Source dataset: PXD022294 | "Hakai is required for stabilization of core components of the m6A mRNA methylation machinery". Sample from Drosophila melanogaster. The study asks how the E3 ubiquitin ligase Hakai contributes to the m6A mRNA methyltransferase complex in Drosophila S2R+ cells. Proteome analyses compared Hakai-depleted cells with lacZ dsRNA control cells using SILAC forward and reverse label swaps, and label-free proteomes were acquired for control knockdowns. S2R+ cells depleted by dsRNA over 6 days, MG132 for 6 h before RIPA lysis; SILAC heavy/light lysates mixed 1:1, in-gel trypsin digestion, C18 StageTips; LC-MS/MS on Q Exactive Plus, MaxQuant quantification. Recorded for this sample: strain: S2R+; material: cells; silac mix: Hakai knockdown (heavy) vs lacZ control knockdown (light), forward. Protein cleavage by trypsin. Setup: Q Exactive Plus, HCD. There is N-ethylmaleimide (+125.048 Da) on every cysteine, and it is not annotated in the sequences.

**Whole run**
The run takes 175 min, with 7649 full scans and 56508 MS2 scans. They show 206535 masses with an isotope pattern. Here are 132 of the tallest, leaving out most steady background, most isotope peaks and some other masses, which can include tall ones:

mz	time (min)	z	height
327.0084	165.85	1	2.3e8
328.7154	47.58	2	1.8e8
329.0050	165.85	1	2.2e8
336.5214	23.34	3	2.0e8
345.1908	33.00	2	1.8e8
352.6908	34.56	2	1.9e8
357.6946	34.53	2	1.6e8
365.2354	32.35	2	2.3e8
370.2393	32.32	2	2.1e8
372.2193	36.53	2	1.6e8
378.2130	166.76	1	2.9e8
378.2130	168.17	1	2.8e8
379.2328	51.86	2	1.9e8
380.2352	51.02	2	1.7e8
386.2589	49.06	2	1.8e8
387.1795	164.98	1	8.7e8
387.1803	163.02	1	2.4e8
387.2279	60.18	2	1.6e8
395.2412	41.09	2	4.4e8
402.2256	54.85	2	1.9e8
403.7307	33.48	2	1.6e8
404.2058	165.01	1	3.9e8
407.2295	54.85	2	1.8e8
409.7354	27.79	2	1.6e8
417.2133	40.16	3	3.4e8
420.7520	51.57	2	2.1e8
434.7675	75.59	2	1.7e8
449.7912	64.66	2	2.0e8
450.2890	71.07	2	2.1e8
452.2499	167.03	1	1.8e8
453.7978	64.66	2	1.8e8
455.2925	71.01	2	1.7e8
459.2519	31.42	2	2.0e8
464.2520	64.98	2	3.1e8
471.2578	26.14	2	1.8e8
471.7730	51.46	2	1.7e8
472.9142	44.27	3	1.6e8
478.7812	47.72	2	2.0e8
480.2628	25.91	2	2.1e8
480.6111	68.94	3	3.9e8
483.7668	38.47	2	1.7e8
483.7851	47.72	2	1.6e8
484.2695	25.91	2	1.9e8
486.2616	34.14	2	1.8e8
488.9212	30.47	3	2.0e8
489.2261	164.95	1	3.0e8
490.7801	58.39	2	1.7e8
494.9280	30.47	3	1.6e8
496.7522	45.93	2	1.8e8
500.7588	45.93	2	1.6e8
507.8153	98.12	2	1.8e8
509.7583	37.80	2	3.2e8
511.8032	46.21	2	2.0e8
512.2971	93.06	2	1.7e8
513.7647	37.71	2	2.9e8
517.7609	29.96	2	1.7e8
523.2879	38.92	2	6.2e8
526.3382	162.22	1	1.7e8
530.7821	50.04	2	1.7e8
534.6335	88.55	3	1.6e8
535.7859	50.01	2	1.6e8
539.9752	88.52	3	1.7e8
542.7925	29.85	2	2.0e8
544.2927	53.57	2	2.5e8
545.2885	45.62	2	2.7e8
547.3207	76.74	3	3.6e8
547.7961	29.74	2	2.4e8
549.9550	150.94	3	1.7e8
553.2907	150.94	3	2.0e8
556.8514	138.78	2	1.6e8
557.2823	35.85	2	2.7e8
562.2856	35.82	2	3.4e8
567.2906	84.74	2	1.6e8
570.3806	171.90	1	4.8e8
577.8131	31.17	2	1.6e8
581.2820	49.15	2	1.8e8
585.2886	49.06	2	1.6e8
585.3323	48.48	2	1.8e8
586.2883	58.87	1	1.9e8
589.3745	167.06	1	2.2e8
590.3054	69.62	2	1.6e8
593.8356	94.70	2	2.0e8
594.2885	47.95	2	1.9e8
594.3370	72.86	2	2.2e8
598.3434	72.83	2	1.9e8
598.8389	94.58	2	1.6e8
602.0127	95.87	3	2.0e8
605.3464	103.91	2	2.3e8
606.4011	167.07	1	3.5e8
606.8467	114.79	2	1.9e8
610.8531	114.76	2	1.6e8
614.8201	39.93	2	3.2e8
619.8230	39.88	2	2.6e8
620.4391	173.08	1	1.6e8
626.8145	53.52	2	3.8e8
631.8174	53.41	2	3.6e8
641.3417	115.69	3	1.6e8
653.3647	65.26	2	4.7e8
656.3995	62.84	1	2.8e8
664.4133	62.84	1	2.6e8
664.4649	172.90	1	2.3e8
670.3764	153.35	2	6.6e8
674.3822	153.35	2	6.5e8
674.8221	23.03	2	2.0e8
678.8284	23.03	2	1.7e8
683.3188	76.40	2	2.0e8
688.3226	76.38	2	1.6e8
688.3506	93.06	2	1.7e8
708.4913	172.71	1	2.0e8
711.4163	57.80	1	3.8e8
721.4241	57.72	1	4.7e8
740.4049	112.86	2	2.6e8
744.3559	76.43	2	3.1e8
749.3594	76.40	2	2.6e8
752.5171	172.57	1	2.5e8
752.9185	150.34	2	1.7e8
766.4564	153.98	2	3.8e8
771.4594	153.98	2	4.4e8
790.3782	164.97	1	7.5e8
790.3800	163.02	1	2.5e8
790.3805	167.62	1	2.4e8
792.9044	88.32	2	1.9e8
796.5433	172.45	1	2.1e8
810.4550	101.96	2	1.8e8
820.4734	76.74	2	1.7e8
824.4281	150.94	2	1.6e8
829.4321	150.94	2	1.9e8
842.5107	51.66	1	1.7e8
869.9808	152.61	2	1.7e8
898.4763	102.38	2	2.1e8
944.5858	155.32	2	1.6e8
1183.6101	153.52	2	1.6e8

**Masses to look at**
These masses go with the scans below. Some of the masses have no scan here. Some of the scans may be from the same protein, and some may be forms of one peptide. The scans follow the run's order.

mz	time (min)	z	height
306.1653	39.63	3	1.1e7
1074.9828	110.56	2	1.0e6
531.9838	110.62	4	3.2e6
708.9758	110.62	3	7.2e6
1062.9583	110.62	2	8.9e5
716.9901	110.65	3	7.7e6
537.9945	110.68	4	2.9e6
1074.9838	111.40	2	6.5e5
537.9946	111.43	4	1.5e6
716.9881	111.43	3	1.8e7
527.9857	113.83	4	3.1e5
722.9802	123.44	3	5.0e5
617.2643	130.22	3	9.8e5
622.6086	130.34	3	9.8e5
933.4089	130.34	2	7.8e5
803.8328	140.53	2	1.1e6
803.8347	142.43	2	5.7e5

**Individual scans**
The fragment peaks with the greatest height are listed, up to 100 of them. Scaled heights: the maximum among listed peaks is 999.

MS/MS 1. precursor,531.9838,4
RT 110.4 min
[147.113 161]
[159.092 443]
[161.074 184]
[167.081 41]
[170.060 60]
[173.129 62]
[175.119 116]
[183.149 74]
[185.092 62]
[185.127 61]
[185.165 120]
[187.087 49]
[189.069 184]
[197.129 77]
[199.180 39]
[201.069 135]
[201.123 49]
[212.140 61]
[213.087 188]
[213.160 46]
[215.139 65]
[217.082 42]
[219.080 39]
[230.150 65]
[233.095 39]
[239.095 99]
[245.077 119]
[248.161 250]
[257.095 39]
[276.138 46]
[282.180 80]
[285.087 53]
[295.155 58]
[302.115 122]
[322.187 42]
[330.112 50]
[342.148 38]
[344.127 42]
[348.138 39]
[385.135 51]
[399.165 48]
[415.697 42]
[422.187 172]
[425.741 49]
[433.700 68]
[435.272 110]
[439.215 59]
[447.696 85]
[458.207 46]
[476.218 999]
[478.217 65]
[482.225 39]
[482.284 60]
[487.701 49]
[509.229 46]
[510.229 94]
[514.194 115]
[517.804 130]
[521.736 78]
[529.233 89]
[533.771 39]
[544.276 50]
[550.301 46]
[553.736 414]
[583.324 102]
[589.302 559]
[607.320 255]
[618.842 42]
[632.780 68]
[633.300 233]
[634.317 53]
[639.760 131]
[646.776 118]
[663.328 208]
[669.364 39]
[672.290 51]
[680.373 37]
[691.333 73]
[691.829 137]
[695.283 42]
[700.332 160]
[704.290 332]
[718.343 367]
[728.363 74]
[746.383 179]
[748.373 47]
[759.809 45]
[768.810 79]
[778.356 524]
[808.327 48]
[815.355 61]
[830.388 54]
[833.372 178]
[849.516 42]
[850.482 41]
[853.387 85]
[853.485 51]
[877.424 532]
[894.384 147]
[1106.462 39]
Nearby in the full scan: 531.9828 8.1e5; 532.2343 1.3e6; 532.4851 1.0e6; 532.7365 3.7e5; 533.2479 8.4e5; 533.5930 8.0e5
First choice: M[Oxidation]KDKCFPDWDEICTK
ID confidence: 99%
Protein: Failed axon connections (fax, Q95RI5)
Fragment matches: 147.113 [y1], 159.092 [immonium W], 185.092 [int PD-CO], 212.140 [b2-CH4SO], 213.087 [int PD], 217.082 [int DE-CO], 230.150 [y2-H2O], 245.077 [int DE], 248.161 [y2], 276.138 [b2], 295.155 [y4++], 302.115 [int DW], 330.112 [int CT], 342.148 [int IC], 399.165 [int PDW], 447.696 [b6++], 458.207 [y3-H2O], 476.218 [y3], 510.229 [y7++], 514.194 [int PDWD], 553.736 [b8++], 589.302 [y4], 646.776 [b9++], 695.283 [b10-H2O++], 700.332 [y5-H2O], 704.290 [b10++], 718.343 [y5], 759.809 [b11-H2O++], 768.810 [b11++], 815.355 [y6-H2O], 830.388 [b6-CH4SO], 833.372 [y6], 894.384 [b6], 1106.462 [b8]

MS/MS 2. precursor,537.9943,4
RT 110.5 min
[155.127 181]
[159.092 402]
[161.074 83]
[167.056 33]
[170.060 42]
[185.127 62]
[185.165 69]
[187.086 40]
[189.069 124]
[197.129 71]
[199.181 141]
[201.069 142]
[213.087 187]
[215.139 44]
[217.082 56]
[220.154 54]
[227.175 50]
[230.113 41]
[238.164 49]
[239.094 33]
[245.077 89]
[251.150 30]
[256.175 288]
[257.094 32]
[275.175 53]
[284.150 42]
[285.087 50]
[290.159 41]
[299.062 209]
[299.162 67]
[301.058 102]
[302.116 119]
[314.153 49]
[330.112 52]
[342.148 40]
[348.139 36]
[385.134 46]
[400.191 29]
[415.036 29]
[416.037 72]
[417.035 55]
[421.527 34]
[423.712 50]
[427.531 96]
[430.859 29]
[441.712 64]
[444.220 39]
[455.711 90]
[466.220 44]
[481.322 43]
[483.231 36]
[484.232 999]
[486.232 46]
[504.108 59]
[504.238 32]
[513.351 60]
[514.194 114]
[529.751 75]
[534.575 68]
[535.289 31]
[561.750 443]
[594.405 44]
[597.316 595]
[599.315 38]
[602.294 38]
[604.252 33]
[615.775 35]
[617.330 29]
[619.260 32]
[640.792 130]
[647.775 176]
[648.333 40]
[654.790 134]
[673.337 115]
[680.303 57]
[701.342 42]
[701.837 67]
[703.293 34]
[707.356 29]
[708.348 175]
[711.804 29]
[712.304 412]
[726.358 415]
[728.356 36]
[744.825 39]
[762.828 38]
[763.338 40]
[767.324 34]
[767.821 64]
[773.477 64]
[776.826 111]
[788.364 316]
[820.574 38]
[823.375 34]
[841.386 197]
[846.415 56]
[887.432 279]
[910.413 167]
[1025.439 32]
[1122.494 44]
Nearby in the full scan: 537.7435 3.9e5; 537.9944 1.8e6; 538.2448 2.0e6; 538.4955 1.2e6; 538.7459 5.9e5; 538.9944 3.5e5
First choice: M[Oxidation]K[Label:13C(6)15N(2)]DK[Label:13C(6)15N(2)]CFPDWDEICTK[Label:13C(6)15N(2)]
ID confidence: 99%
Protein: Failed axon connections (fax, Q95RI5)
Fragment matches: 155.127 [y1], 159.092 [immonium W], 213.087 [int PD], 217.082 [int DE-CO], 220.154 [b2-CH4SO], 238.164 [y2-H2O], 245.077 [int DE], 256.175 [y2], 284.150 [b2], 290.159 [y4-H2O++], 299.162 [y4++], 302.116 [int DW], 314.153 [int IC-CO], 330.112 [int CT], 342.148 [int IC], 455.711 [b6++], 466.220 [y3-H2O], 484.232 [y3], 504.238 [b7++], 514.194 [int PDWD], 535.289 [b4], 561.750 [b8++], 597.316 [y4], 654.790 [b9++], 703.293 [b10-H2O++], 708.348 [y5-H2O], 712.304 [b10++], 726.358 [y5], 763.338 [b5], 767.821 [b11-H2O++], 776.826 [b11++], 823.375 [y6-H2O], 841.386 [y6], 846.415 [b6-CH4SO], 910.413 [b6], 1122.494 [b8]

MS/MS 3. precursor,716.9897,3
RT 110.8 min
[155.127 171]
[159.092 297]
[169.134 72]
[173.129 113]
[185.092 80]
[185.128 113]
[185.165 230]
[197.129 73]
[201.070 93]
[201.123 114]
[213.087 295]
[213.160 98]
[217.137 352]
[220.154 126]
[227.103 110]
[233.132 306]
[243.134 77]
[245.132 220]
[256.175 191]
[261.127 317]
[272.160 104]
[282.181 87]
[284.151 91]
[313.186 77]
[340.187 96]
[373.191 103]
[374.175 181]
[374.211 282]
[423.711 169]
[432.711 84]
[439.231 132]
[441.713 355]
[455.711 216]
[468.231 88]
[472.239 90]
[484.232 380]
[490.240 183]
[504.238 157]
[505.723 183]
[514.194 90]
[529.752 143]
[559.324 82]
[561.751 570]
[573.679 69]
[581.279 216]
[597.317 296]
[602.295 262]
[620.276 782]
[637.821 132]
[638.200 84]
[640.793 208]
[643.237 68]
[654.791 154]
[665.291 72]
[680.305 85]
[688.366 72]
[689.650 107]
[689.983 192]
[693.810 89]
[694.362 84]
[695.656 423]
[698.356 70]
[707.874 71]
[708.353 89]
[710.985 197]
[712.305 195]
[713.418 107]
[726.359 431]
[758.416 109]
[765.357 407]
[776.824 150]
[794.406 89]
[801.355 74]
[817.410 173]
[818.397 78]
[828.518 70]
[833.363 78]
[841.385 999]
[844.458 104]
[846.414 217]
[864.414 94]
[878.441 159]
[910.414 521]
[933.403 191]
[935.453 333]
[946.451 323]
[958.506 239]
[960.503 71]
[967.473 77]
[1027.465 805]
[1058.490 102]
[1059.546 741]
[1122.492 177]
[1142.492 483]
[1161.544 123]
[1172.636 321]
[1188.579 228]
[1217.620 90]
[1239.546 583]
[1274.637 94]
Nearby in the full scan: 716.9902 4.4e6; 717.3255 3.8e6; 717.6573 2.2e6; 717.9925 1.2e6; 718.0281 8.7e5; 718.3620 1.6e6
Same neutral mass as scan 2, in a different charge state and at about the same time. Recurring here: that scan's b10++, b11++, y1, y2, y3, y4, y5 and y6.
First choice: M[Oxidation]K[Label:13C(6)15N(2)]DK[Label:13C(6)15N(2)]CFPDWDEICTK[Label:13C(6)15N(2)]
ID confidence: 99%
Protein: Failed axon connections (fax, Q95RI5)
Fragment matches: 155.127 [y1], 159.092 [immonium W], 185.092 [int PD-CO], 213.087 [int PD], 220.154 [b2-CH4SO], 243.134 [int EI], 256.175 [y2], 284.151 [b2], 455.711 [b6++], 484.232 [y3], 504.238 [b7++], 505.723 [y7-NH3++], 514.194 [int PDWD], 561.751 [b8++], 597.317 [y4], 620.276 [y9++], 643.237 [int PDWDE], 654.791 [b9++], 693.810 [y10++], 695.656 [precursor-CH4SO+++], 708.353 [y5-H2O], 710.985 [precursor-H2O+++], 712.305 [b10++], 726.359 [y5], 776.824 [b11++], 833.363 [b12++], 841.385 [y6], 846.414 [b6-CH4SO], 910.414 [b6], 933.403 [y13++], 1027.465 [y7], 1058.490 [b8-CH4SO], 1122.492 [b8], 1142.492 [y8], 1239.546 [y9]

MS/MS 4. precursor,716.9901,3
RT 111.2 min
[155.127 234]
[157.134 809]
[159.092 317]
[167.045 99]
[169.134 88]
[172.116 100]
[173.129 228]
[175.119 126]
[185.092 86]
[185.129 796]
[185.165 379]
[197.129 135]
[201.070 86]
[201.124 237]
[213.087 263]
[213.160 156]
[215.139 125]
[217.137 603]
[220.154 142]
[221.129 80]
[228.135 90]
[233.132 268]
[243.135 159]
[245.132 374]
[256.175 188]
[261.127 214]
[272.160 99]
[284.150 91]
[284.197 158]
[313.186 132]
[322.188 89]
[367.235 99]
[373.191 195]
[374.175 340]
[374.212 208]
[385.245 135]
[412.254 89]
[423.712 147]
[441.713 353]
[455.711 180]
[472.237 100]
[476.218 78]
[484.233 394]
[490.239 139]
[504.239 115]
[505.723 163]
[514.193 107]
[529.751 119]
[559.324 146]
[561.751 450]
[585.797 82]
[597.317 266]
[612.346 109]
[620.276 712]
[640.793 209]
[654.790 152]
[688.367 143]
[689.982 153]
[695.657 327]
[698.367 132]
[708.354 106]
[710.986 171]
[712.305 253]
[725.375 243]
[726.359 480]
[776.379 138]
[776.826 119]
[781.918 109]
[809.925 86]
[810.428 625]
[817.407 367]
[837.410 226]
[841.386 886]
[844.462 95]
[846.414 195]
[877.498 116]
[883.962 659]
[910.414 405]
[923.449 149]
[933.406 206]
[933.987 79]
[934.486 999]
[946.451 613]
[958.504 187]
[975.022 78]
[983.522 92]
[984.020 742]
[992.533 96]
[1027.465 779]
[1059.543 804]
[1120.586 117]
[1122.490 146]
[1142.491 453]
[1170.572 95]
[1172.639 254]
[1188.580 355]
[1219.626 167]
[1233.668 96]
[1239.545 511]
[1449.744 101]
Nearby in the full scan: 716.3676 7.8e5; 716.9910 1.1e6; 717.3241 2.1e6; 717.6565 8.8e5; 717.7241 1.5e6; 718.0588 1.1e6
The same neutral mass as scan 2, in a different charge state. Shared peaks include that scan's b10++, b11++, y1, y2, y3, y4, y5 and y6.
First choice: M[Oxidation]K[Label:13C(6)15N(2)]DK[Label:13C(6)15N(2)]CFPDWDEICTK[Label:13C(6)15N(2)]
ID confidence: 99%
Protein: Failed axon connections (fax, Q95RI5)
Fragment matches: 155.127 [y1], 159.092 [immonium W], 220.154 [b2-CH4SO], 256.175 [y2], 284.150 [b2], 455.711 [b6++], 484.233 [y3], 504.239 [b7++], 505.723 [y7-NH3++], 514.193 [int PDWD], 561.751 [b8++], 597.317 [y4], 620.276 [y9++], 654.790 [b9++], 695.657 [precursor-CH4SO+++], 708.354 [y5-H2O], 710.986 [precursor-H2O+++], 712.305 [b10++], 726.359 [y5], 776.826 [b11++], 841.386 [y6], 846.414 [b6-CH4SO], 910.414 [b6], 933.406 [y13++], 1027.465 [y7], 1122.490 [b8], 1142.491 [y8], 1239.545 [y9]

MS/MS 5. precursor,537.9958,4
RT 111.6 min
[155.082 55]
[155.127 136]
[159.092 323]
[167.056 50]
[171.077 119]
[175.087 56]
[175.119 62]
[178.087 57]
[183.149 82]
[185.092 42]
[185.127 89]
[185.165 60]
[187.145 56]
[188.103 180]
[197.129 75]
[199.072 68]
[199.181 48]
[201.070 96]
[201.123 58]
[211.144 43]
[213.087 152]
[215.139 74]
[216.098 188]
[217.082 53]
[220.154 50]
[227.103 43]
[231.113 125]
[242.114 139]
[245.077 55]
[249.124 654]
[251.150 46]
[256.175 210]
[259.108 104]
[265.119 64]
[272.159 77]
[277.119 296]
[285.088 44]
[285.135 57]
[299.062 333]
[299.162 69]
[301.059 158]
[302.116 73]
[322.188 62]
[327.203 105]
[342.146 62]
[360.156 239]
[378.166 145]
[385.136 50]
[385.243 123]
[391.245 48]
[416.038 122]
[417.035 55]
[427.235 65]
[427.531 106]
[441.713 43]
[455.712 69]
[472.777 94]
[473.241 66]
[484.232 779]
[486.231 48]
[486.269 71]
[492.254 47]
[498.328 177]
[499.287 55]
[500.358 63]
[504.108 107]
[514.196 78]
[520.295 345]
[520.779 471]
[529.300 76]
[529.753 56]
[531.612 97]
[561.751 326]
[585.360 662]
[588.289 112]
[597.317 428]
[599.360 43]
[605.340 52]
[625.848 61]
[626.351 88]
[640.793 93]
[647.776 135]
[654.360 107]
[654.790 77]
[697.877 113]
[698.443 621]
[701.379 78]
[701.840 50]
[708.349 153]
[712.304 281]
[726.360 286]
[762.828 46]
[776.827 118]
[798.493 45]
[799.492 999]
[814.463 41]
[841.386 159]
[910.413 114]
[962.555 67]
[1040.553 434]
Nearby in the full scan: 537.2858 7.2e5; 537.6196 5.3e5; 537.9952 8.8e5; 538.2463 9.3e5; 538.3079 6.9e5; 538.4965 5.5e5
Same neutral mass as scan 4, in a different charge state and at about the same time. The peaks in common include scan 4's b10++, b11++, y1, y2, y3, y4, y5 and y6.
First choice: M[Oxidation]K[Label:13C(6)15N(2)]DK[Label:13C(6)15N(2)]CFPDWDEICTK[Label:13C(6)15N(2)]
ID confidence: 99%
Protein: Failed axon connections (fax, Q95RI5)
Fragment matches: 155.127 [y1], 159.092 [immonium W], 220.154 [b2-CH4SO], 256.175 [y2], 299.162 [y4++], 360.156 [int FPD], 455.712 [b6++], 484.232 [y3], 514.196 [int PDWD], 561.751 [b8++], 597.317 [y4], 654.790 [b9++], 708.349 [y5-H2O], 712.304 [b10++], 726.360 [y5], 776.827 [b11++], 841.386 [y6], 910.413 [b6]

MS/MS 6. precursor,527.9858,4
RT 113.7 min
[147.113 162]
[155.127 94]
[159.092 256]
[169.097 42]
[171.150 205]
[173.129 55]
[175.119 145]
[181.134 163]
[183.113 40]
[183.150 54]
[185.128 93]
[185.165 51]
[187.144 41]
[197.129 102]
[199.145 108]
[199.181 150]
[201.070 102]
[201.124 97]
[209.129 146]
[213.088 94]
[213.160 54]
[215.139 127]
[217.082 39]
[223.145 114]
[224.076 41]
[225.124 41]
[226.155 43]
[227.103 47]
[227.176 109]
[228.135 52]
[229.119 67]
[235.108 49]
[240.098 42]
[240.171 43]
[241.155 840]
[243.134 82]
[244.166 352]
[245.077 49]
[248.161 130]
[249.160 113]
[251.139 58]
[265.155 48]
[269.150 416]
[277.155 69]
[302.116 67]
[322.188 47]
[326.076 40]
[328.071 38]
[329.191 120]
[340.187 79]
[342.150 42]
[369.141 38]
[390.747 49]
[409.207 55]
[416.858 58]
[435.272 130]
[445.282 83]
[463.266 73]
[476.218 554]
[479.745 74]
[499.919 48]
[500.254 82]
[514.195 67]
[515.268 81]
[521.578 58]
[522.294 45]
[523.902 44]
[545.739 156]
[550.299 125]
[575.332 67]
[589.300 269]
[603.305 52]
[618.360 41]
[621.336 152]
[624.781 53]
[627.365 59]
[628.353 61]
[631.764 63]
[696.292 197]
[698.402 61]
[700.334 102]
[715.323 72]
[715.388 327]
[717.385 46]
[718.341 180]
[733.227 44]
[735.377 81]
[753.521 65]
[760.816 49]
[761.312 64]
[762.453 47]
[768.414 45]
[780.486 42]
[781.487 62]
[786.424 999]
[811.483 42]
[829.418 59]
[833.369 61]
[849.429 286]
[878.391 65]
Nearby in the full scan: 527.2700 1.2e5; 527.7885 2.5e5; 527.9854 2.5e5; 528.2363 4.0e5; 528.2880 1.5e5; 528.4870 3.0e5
Compared with scan 1, this peptide measures about 15.99 Da lighter. Shared peaks include that scan's y1, y2, y3, y4, y5 and y6. Shifted by that mass, divided by the ion's charge: scan 1's b6 to 878.391, b8++ to 545.739, b10++ to 696.292, b11++ to 760.816.
First choice: MKDKCFPDWDEICTK
ID confidence: 99%
Protein: Failed axon connections (fax, Q95RI5)
Fragment matches: 147.113 [y1], 159.092 [immonium W], 243.134 [b4-H2O++], 248.161 [y2], 476.218 [y3], 514.195 [int PDWD], 545.739 [b8++], 589.300 [y4], 696.292 [b10++], 700.334 [y5-H2O], 718.341 [y5], 760.816 [b11++], 761.312 [b11++ 13C], 833.369 [y6], 878.391 [b6]

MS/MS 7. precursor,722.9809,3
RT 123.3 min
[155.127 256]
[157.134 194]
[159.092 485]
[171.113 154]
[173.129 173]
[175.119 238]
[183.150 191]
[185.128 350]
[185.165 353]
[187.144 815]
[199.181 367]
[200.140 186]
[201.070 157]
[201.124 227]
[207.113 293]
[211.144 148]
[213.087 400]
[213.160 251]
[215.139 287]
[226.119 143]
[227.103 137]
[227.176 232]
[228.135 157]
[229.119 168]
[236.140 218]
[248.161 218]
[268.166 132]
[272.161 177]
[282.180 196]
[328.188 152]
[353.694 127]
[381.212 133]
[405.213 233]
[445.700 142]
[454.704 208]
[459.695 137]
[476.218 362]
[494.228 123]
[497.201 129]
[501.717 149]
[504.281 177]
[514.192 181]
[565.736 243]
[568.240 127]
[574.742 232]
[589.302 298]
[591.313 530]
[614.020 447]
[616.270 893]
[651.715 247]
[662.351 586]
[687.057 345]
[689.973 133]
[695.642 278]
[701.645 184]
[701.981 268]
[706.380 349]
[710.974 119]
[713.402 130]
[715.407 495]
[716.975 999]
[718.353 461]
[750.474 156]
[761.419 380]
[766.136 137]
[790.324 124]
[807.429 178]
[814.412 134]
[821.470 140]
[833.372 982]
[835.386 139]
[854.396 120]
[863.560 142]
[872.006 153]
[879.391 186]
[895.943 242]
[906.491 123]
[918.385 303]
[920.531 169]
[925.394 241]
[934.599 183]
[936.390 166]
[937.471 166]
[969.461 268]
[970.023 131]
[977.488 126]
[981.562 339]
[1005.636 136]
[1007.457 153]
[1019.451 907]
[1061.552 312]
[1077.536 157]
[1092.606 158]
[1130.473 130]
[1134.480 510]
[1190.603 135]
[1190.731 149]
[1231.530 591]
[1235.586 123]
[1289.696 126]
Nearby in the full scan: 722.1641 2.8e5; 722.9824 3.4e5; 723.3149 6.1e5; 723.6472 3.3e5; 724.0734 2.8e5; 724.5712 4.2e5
Relative to scan 1, the neutral mass is about 42.01 Da heavier. Recurring here: that scan's y2, y3, y4 and y6. Shifted by that mass, divided by the ion's charge: that scan's b6 to 936.390, b8++ to 574.742.
First choice: [Acetyl]-M[Oxidation]KDKCFPDWDEICTK
ID confidence: 85%
Protein: Failed axon connections (fax, Q95RI5)
Fragment matches: 159.092 [immonium W], 248.161 [y2], 459.695 [b6-H2O++], 476.218 [y3], 501.717 [y7-NH3++], 514.192 [int PDWD], 565.736 [b8-H2O++], 574.742 [b8++], 589.302 [y4], 616.270 [y9++], 701.645 [precursor-CH4SO+++], 701.981 [precursor-CH4SO+++ 13C], 716.975 [precursor-H2O+++], 833.372 [y6], 918.385 [b6-H2O], 925.394 [y13++], 936.390 [b6], 1019.451 [y7], 1130.473 [b8-H2O], 1134.480 [y8], 1231.530 [y9]

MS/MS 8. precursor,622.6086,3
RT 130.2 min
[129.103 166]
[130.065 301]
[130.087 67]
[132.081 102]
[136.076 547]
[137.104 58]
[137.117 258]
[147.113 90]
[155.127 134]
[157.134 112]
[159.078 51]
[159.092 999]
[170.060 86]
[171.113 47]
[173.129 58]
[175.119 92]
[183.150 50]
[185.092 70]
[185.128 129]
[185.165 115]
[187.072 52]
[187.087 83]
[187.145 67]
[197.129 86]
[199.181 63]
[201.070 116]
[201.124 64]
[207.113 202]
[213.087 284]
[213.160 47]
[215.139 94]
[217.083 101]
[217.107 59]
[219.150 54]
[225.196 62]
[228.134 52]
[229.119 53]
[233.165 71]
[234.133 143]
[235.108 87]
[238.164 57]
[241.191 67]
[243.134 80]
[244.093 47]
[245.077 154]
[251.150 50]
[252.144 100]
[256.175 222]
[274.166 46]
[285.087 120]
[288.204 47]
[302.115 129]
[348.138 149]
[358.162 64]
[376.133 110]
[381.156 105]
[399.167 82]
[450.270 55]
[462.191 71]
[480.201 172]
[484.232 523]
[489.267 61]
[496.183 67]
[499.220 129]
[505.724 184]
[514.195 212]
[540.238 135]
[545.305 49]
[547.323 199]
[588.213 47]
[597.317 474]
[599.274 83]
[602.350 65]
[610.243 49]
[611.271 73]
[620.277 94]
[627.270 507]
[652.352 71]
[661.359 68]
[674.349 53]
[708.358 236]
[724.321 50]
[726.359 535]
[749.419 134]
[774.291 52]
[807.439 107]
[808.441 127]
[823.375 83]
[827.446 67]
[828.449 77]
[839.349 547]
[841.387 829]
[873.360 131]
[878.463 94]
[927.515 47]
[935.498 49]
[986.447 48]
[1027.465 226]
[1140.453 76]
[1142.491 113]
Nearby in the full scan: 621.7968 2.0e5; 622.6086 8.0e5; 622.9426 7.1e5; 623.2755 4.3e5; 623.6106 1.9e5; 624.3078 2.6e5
Relative to scan 3, this peptide measures about 283.14 Da lighter. The peaks in common include scan 3's y2, y3, y4, y5, y6, y7, y8 and y9++. Shifted by that mass: that scan's b6 to 627.270 (b4 here), b8 to 839.349 (b6 here).
First choice: DK[Label:13C(6)15N(2)]CFPDWDEICTK[Label:13C(6)15N(2)]
ID confidence: 99%
Protein: Failed axon connections (fax, Q95RI5)
Fragment matches: 137.117 [y1-H2O], 155.127 [y1], 159.092 [immonium W], 185.092 [int PD-CO], 213.087 [int PD], 215.139 [int EI-CO], 217.083 [int DE-CO], 234.133 [b2-H2O], 238.164 [y2-H2O], 243.134 [int EI], 245.077 [int DE], 252.144 [b2], 256.175 [y2], 302.115 [int DW], 348.138 [int CF-CO], 358.162 [int DEI], 376.133 [int CF], 399.167 [int PDW], 462.191 [b3-H2O], 480.201 [b3], 484.232 [y3], 505.724 [y7-NH3++], 514.195 [int PDWD], 588.213 [int CFPD], 597.317 [y4], 599.274 [a4], 610.243 [b4-NH3], 611.271 [y9-H2O++], 620.277 [y9++], 627.270 [b4], 724.321 [b5], 726.359 [y5], 823.375 [y6-H2O], 839.349 [b6], 841.387 [y6], 1027.465 [y7], 1140.453 [b8], 1142.491 [y8]

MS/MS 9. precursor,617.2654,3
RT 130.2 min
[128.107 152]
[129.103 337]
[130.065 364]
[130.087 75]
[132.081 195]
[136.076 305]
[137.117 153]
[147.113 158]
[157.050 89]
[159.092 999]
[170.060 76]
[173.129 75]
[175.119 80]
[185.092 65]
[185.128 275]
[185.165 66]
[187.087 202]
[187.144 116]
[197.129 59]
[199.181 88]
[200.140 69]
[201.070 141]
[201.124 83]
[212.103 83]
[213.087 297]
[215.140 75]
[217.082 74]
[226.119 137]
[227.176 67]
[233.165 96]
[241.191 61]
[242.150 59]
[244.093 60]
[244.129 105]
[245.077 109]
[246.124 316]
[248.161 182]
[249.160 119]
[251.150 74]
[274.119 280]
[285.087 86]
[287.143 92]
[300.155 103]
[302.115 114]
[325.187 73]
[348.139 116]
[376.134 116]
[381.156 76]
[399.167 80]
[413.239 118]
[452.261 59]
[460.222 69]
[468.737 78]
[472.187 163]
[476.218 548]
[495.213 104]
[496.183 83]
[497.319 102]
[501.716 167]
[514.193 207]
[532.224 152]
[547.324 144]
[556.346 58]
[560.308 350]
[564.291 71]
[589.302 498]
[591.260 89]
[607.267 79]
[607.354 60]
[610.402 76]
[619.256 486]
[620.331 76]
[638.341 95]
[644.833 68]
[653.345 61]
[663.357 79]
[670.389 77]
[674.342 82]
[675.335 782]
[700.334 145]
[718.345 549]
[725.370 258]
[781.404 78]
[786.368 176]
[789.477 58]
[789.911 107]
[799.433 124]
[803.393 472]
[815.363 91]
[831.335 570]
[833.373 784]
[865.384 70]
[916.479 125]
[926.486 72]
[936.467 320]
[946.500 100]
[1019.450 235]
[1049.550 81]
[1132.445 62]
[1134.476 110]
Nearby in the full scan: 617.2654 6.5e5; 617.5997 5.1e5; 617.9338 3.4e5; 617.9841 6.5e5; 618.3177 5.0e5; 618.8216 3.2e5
Compared with scan 6, the neutral mass is about 259.14 Da lighter. Recurring here: that scan's y1, y2, y3, y4, y5 and y6. Shifted by that mass: that scan's b6 to 619.256 (b4 here).
First choice: DKCFPDWDEICTK
ID confidence: 99%
Protein: Failed axon connections (fax, Q95RI5)
Fragment matches: 129.103 [y1-H2O], 130.087 [y1-NH3], 147.113 [y1], 159.092 [immonium W], 226.119 [b2-H2O], 244.129 [b2], 248.161 [y2], 399.167 [int PDW], 472.187 [b3], 476.218 [y3], 501.716 [y7-NH3++], 514.193 [int PDWD], 589.302 [y4], 591.260 [a4], 607.267 [y9-H2O++], 619.256 [b4], 700.334 [y5-H2O], 718.345 [y5], 815.363 [y6-H2O], 831.335 [b6], 833.373 [y6], 1019.450 [y7], 1132.445 [b8], 1134.476 [y8]

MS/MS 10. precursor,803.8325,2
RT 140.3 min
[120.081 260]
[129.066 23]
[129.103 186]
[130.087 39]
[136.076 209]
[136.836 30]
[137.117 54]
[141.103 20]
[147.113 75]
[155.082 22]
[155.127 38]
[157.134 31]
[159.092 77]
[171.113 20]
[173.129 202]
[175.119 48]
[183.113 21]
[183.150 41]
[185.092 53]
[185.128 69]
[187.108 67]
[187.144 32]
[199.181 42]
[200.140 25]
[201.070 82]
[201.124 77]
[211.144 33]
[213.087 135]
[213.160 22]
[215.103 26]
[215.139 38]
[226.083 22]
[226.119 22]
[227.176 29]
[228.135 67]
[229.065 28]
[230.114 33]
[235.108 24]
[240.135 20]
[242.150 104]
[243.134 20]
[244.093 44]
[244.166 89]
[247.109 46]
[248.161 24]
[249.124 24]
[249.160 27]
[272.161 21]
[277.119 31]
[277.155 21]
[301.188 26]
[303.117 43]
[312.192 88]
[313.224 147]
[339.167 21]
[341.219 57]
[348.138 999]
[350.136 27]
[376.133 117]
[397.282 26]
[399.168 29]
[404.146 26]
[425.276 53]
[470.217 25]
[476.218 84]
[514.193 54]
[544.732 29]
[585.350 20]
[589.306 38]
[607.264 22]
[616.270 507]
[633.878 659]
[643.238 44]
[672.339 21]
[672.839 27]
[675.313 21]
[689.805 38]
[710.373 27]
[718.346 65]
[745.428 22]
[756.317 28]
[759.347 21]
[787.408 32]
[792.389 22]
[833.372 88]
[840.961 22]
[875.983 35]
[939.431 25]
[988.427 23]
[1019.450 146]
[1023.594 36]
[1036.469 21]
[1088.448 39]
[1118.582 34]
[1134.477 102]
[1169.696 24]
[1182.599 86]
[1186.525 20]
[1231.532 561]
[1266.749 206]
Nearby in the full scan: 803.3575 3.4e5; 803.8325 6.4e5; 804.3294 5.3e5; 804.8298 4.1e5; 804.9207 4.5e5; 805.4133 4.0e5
Against scan 9, the neutral mass is about 243.12 Da lighter. Recurring here: that scan's y1, y2, y3, y4, y5, y6, y7 and y8. Moved by the same mass: scan 9's b4 to 376.133 (b2 here).
First choice: CFPDWDEICTK
ID confidence: 99%
Protein: Failed axon connections (fax, Q95RI5)
Fragment matches: 120.081 [immonium F], 129.103 [y1-H2O], 130.087 [y1-NH3], 147.113 [y1], 159.092 [immonium W], 185.092 [int PD-CO], 201.070 [a1], 213.087 [int PD], 215.139 [int EI-CO], 243.134 [int EI], 248.161 [y2], 348.138 [a2], 376.133 [b2], 399.168 [int PDW], 476.218 [y3], 514.193 [int PDWD], 589.306 [y4], 607.264 [y9-H2O++], 616.270 [y9++], 643.238 [int PDWDE], 689.805 [y10++], 718.346 [y5], 756.317 [int PDWDEI], 833.372 [y6], 1019.450 [y7], 1134.477 [y8], 1231.532 [y9]

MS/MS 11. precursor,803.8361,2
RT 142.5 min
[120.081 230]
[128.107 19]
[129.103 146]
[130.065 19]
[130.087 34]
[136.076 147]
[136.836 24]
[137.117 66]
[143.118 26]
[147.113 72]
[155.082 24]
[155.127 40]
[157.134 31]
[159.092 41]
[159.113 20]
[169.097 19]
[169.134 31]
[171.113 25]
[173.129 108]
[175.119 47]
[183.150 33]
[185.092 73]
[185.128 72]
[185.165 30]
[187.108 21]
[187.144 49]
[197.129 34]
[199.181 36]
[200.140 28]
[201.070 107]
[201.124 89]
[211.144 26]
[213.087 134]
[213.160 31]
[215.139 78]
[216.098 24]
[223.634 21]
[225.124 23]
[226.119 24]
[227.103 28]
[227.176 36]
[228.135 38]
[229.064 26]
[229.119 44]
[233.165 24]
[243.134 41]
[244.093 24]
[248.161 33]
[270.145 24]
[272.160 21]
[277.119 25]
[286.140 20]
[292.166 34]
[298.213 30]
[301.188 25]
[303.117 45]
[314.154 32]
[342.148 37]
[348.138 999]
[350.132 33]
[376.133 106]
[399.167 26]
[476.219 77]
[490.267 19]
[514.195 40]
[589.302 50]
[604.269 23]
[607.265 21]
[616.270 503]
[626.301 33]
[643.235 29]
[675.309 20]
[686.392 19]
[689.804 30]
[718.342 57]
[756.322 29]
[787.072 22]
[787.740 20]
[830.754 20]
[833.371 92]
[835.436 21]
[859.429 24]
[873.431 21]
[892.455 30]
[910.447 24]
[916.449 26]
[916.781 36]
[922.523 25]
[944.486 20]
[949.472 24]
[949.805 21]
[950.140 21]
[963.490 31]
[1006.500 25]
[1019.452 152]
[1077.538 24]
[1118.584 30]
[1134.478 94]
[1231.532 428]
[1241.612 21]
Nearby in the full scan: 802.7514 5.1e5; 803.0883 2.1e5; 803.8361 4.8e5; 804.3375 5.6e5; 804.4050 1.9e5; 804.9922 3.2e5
Same precursor as scan 10, but 2 min later. The peaks in common include scan 10's y4, y5, y6, y7, y8, y9, y9++ and y10++.
First choice: CFPDWDEICTK
ID confidence: 99%
Protein: Failed axon connections (fax, Q95RI5)
Fragment matches: 120.081 [immonium F], 129.103 [y1-H2O], 130.087 [y1-NH3], 147.113 [y1], 159.092 [immonium W], 185.092 [int PD-CO], 201.070 [a1], 213.087 [int PD], 215.139 [int EI-CO], 225.124 [int EI-H2O], 243.134 [int EI], 248.161 [y2], 314.154 [int IC-CO], 342.148 [int IC], 348.138 [a2], 376.133 [b2], 399.167 [int PDW], 476.219 [y3], 514.195 [int PDWD], 589.302 [y4], 607.265 [y9-H2O++], 616.270 [y9++], 643.235 [int PDWDE], 689.804 [y10++], 718.342 [y5], 756.322 [int PDWDEI], 833.371 [y6], 1019.452 [y7], 1134.478 [y8], 1231.532 [y9]

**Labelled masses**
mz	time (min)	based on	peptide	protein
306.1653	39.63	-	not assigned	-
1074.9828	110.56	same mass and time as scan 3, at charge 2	M[Oxidation]K[Label:13C(6)15N(2)]DK[Label:13C(6)15N(2)]CFPDWDEICTK[Label:13C(6)15N(2)]	fax
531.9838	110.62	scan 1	M[Oxidation]KDKCFPDWDEICTK	fax
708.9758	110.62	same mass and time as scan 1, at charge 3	M[Oxidation]KDKCFPDWDEICTK	fax
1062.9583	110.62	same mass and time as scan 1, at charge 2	M[Oxidation]KDKCFPDWDEICTK	fax
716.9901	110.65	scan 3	M[Oxidation]K[Label:13C(6)15N(2)]DK[Label:13C(6)15N(2)]CFPDWDEICTK[Label:13C(6)15N(2)]	fax
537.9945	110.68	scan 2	M[Oxidation]K[Label:13C(6)15N(2)]DK[Label:13C(6)15N(2)]CFPDWDEICTK[Label:13C(6)15N(2)]	fax
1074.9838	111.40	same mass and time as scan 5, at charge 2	M[Oxidation]K[Label:13C(6)15N(2)]DK[Label:13C(6)15N(2)]CFPDWDEICTK[Label:13C(6)15N(2)]	fax
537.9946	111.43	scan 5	M[Oxidation]K[Label:13C(6)15N(2)]DK[Label:13C(6)15N(2)]CFPDWDEICTK[Label:13C(6)15N(2)]	fax
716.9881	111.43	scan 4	M[Oxidation]K[Label:13C(6)15N(2)]DK[Label:13C(6)15N(2)]CFPDWDEICTK[Label:13C(6)15N(2)]	fax
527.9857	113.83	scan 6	MKDKCFPDWDEICTK	fax
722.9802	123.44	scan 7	[Acetyl]-M[Oxidation]KDKCFPDWDEICTK	fax
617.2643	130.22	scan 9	DKCFPDWDEICTK	fax
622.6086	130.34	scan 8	DK[Label:13C(6)15N(2)]CFPDWDEICTK[Label:13C(6)15N(2)]	fax
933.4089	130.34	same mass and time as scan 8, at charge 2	DK[Label:13C(6)15N(2)]CFPDWDEICTK[Label:13C(6)15N(2)]	fax
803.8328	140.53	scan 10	CFPDWDEICTK	fax
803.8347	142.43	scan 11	CFPDWDEICTK	fax

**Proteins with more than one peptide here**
- Scans 1, 2, 3, 4, 5, 6, 7, 8, 9, 10 and 11: 3 peptides of Failed axon connections (fax, Q95RI5). These scans cover residues 342-356 of its 418 residues.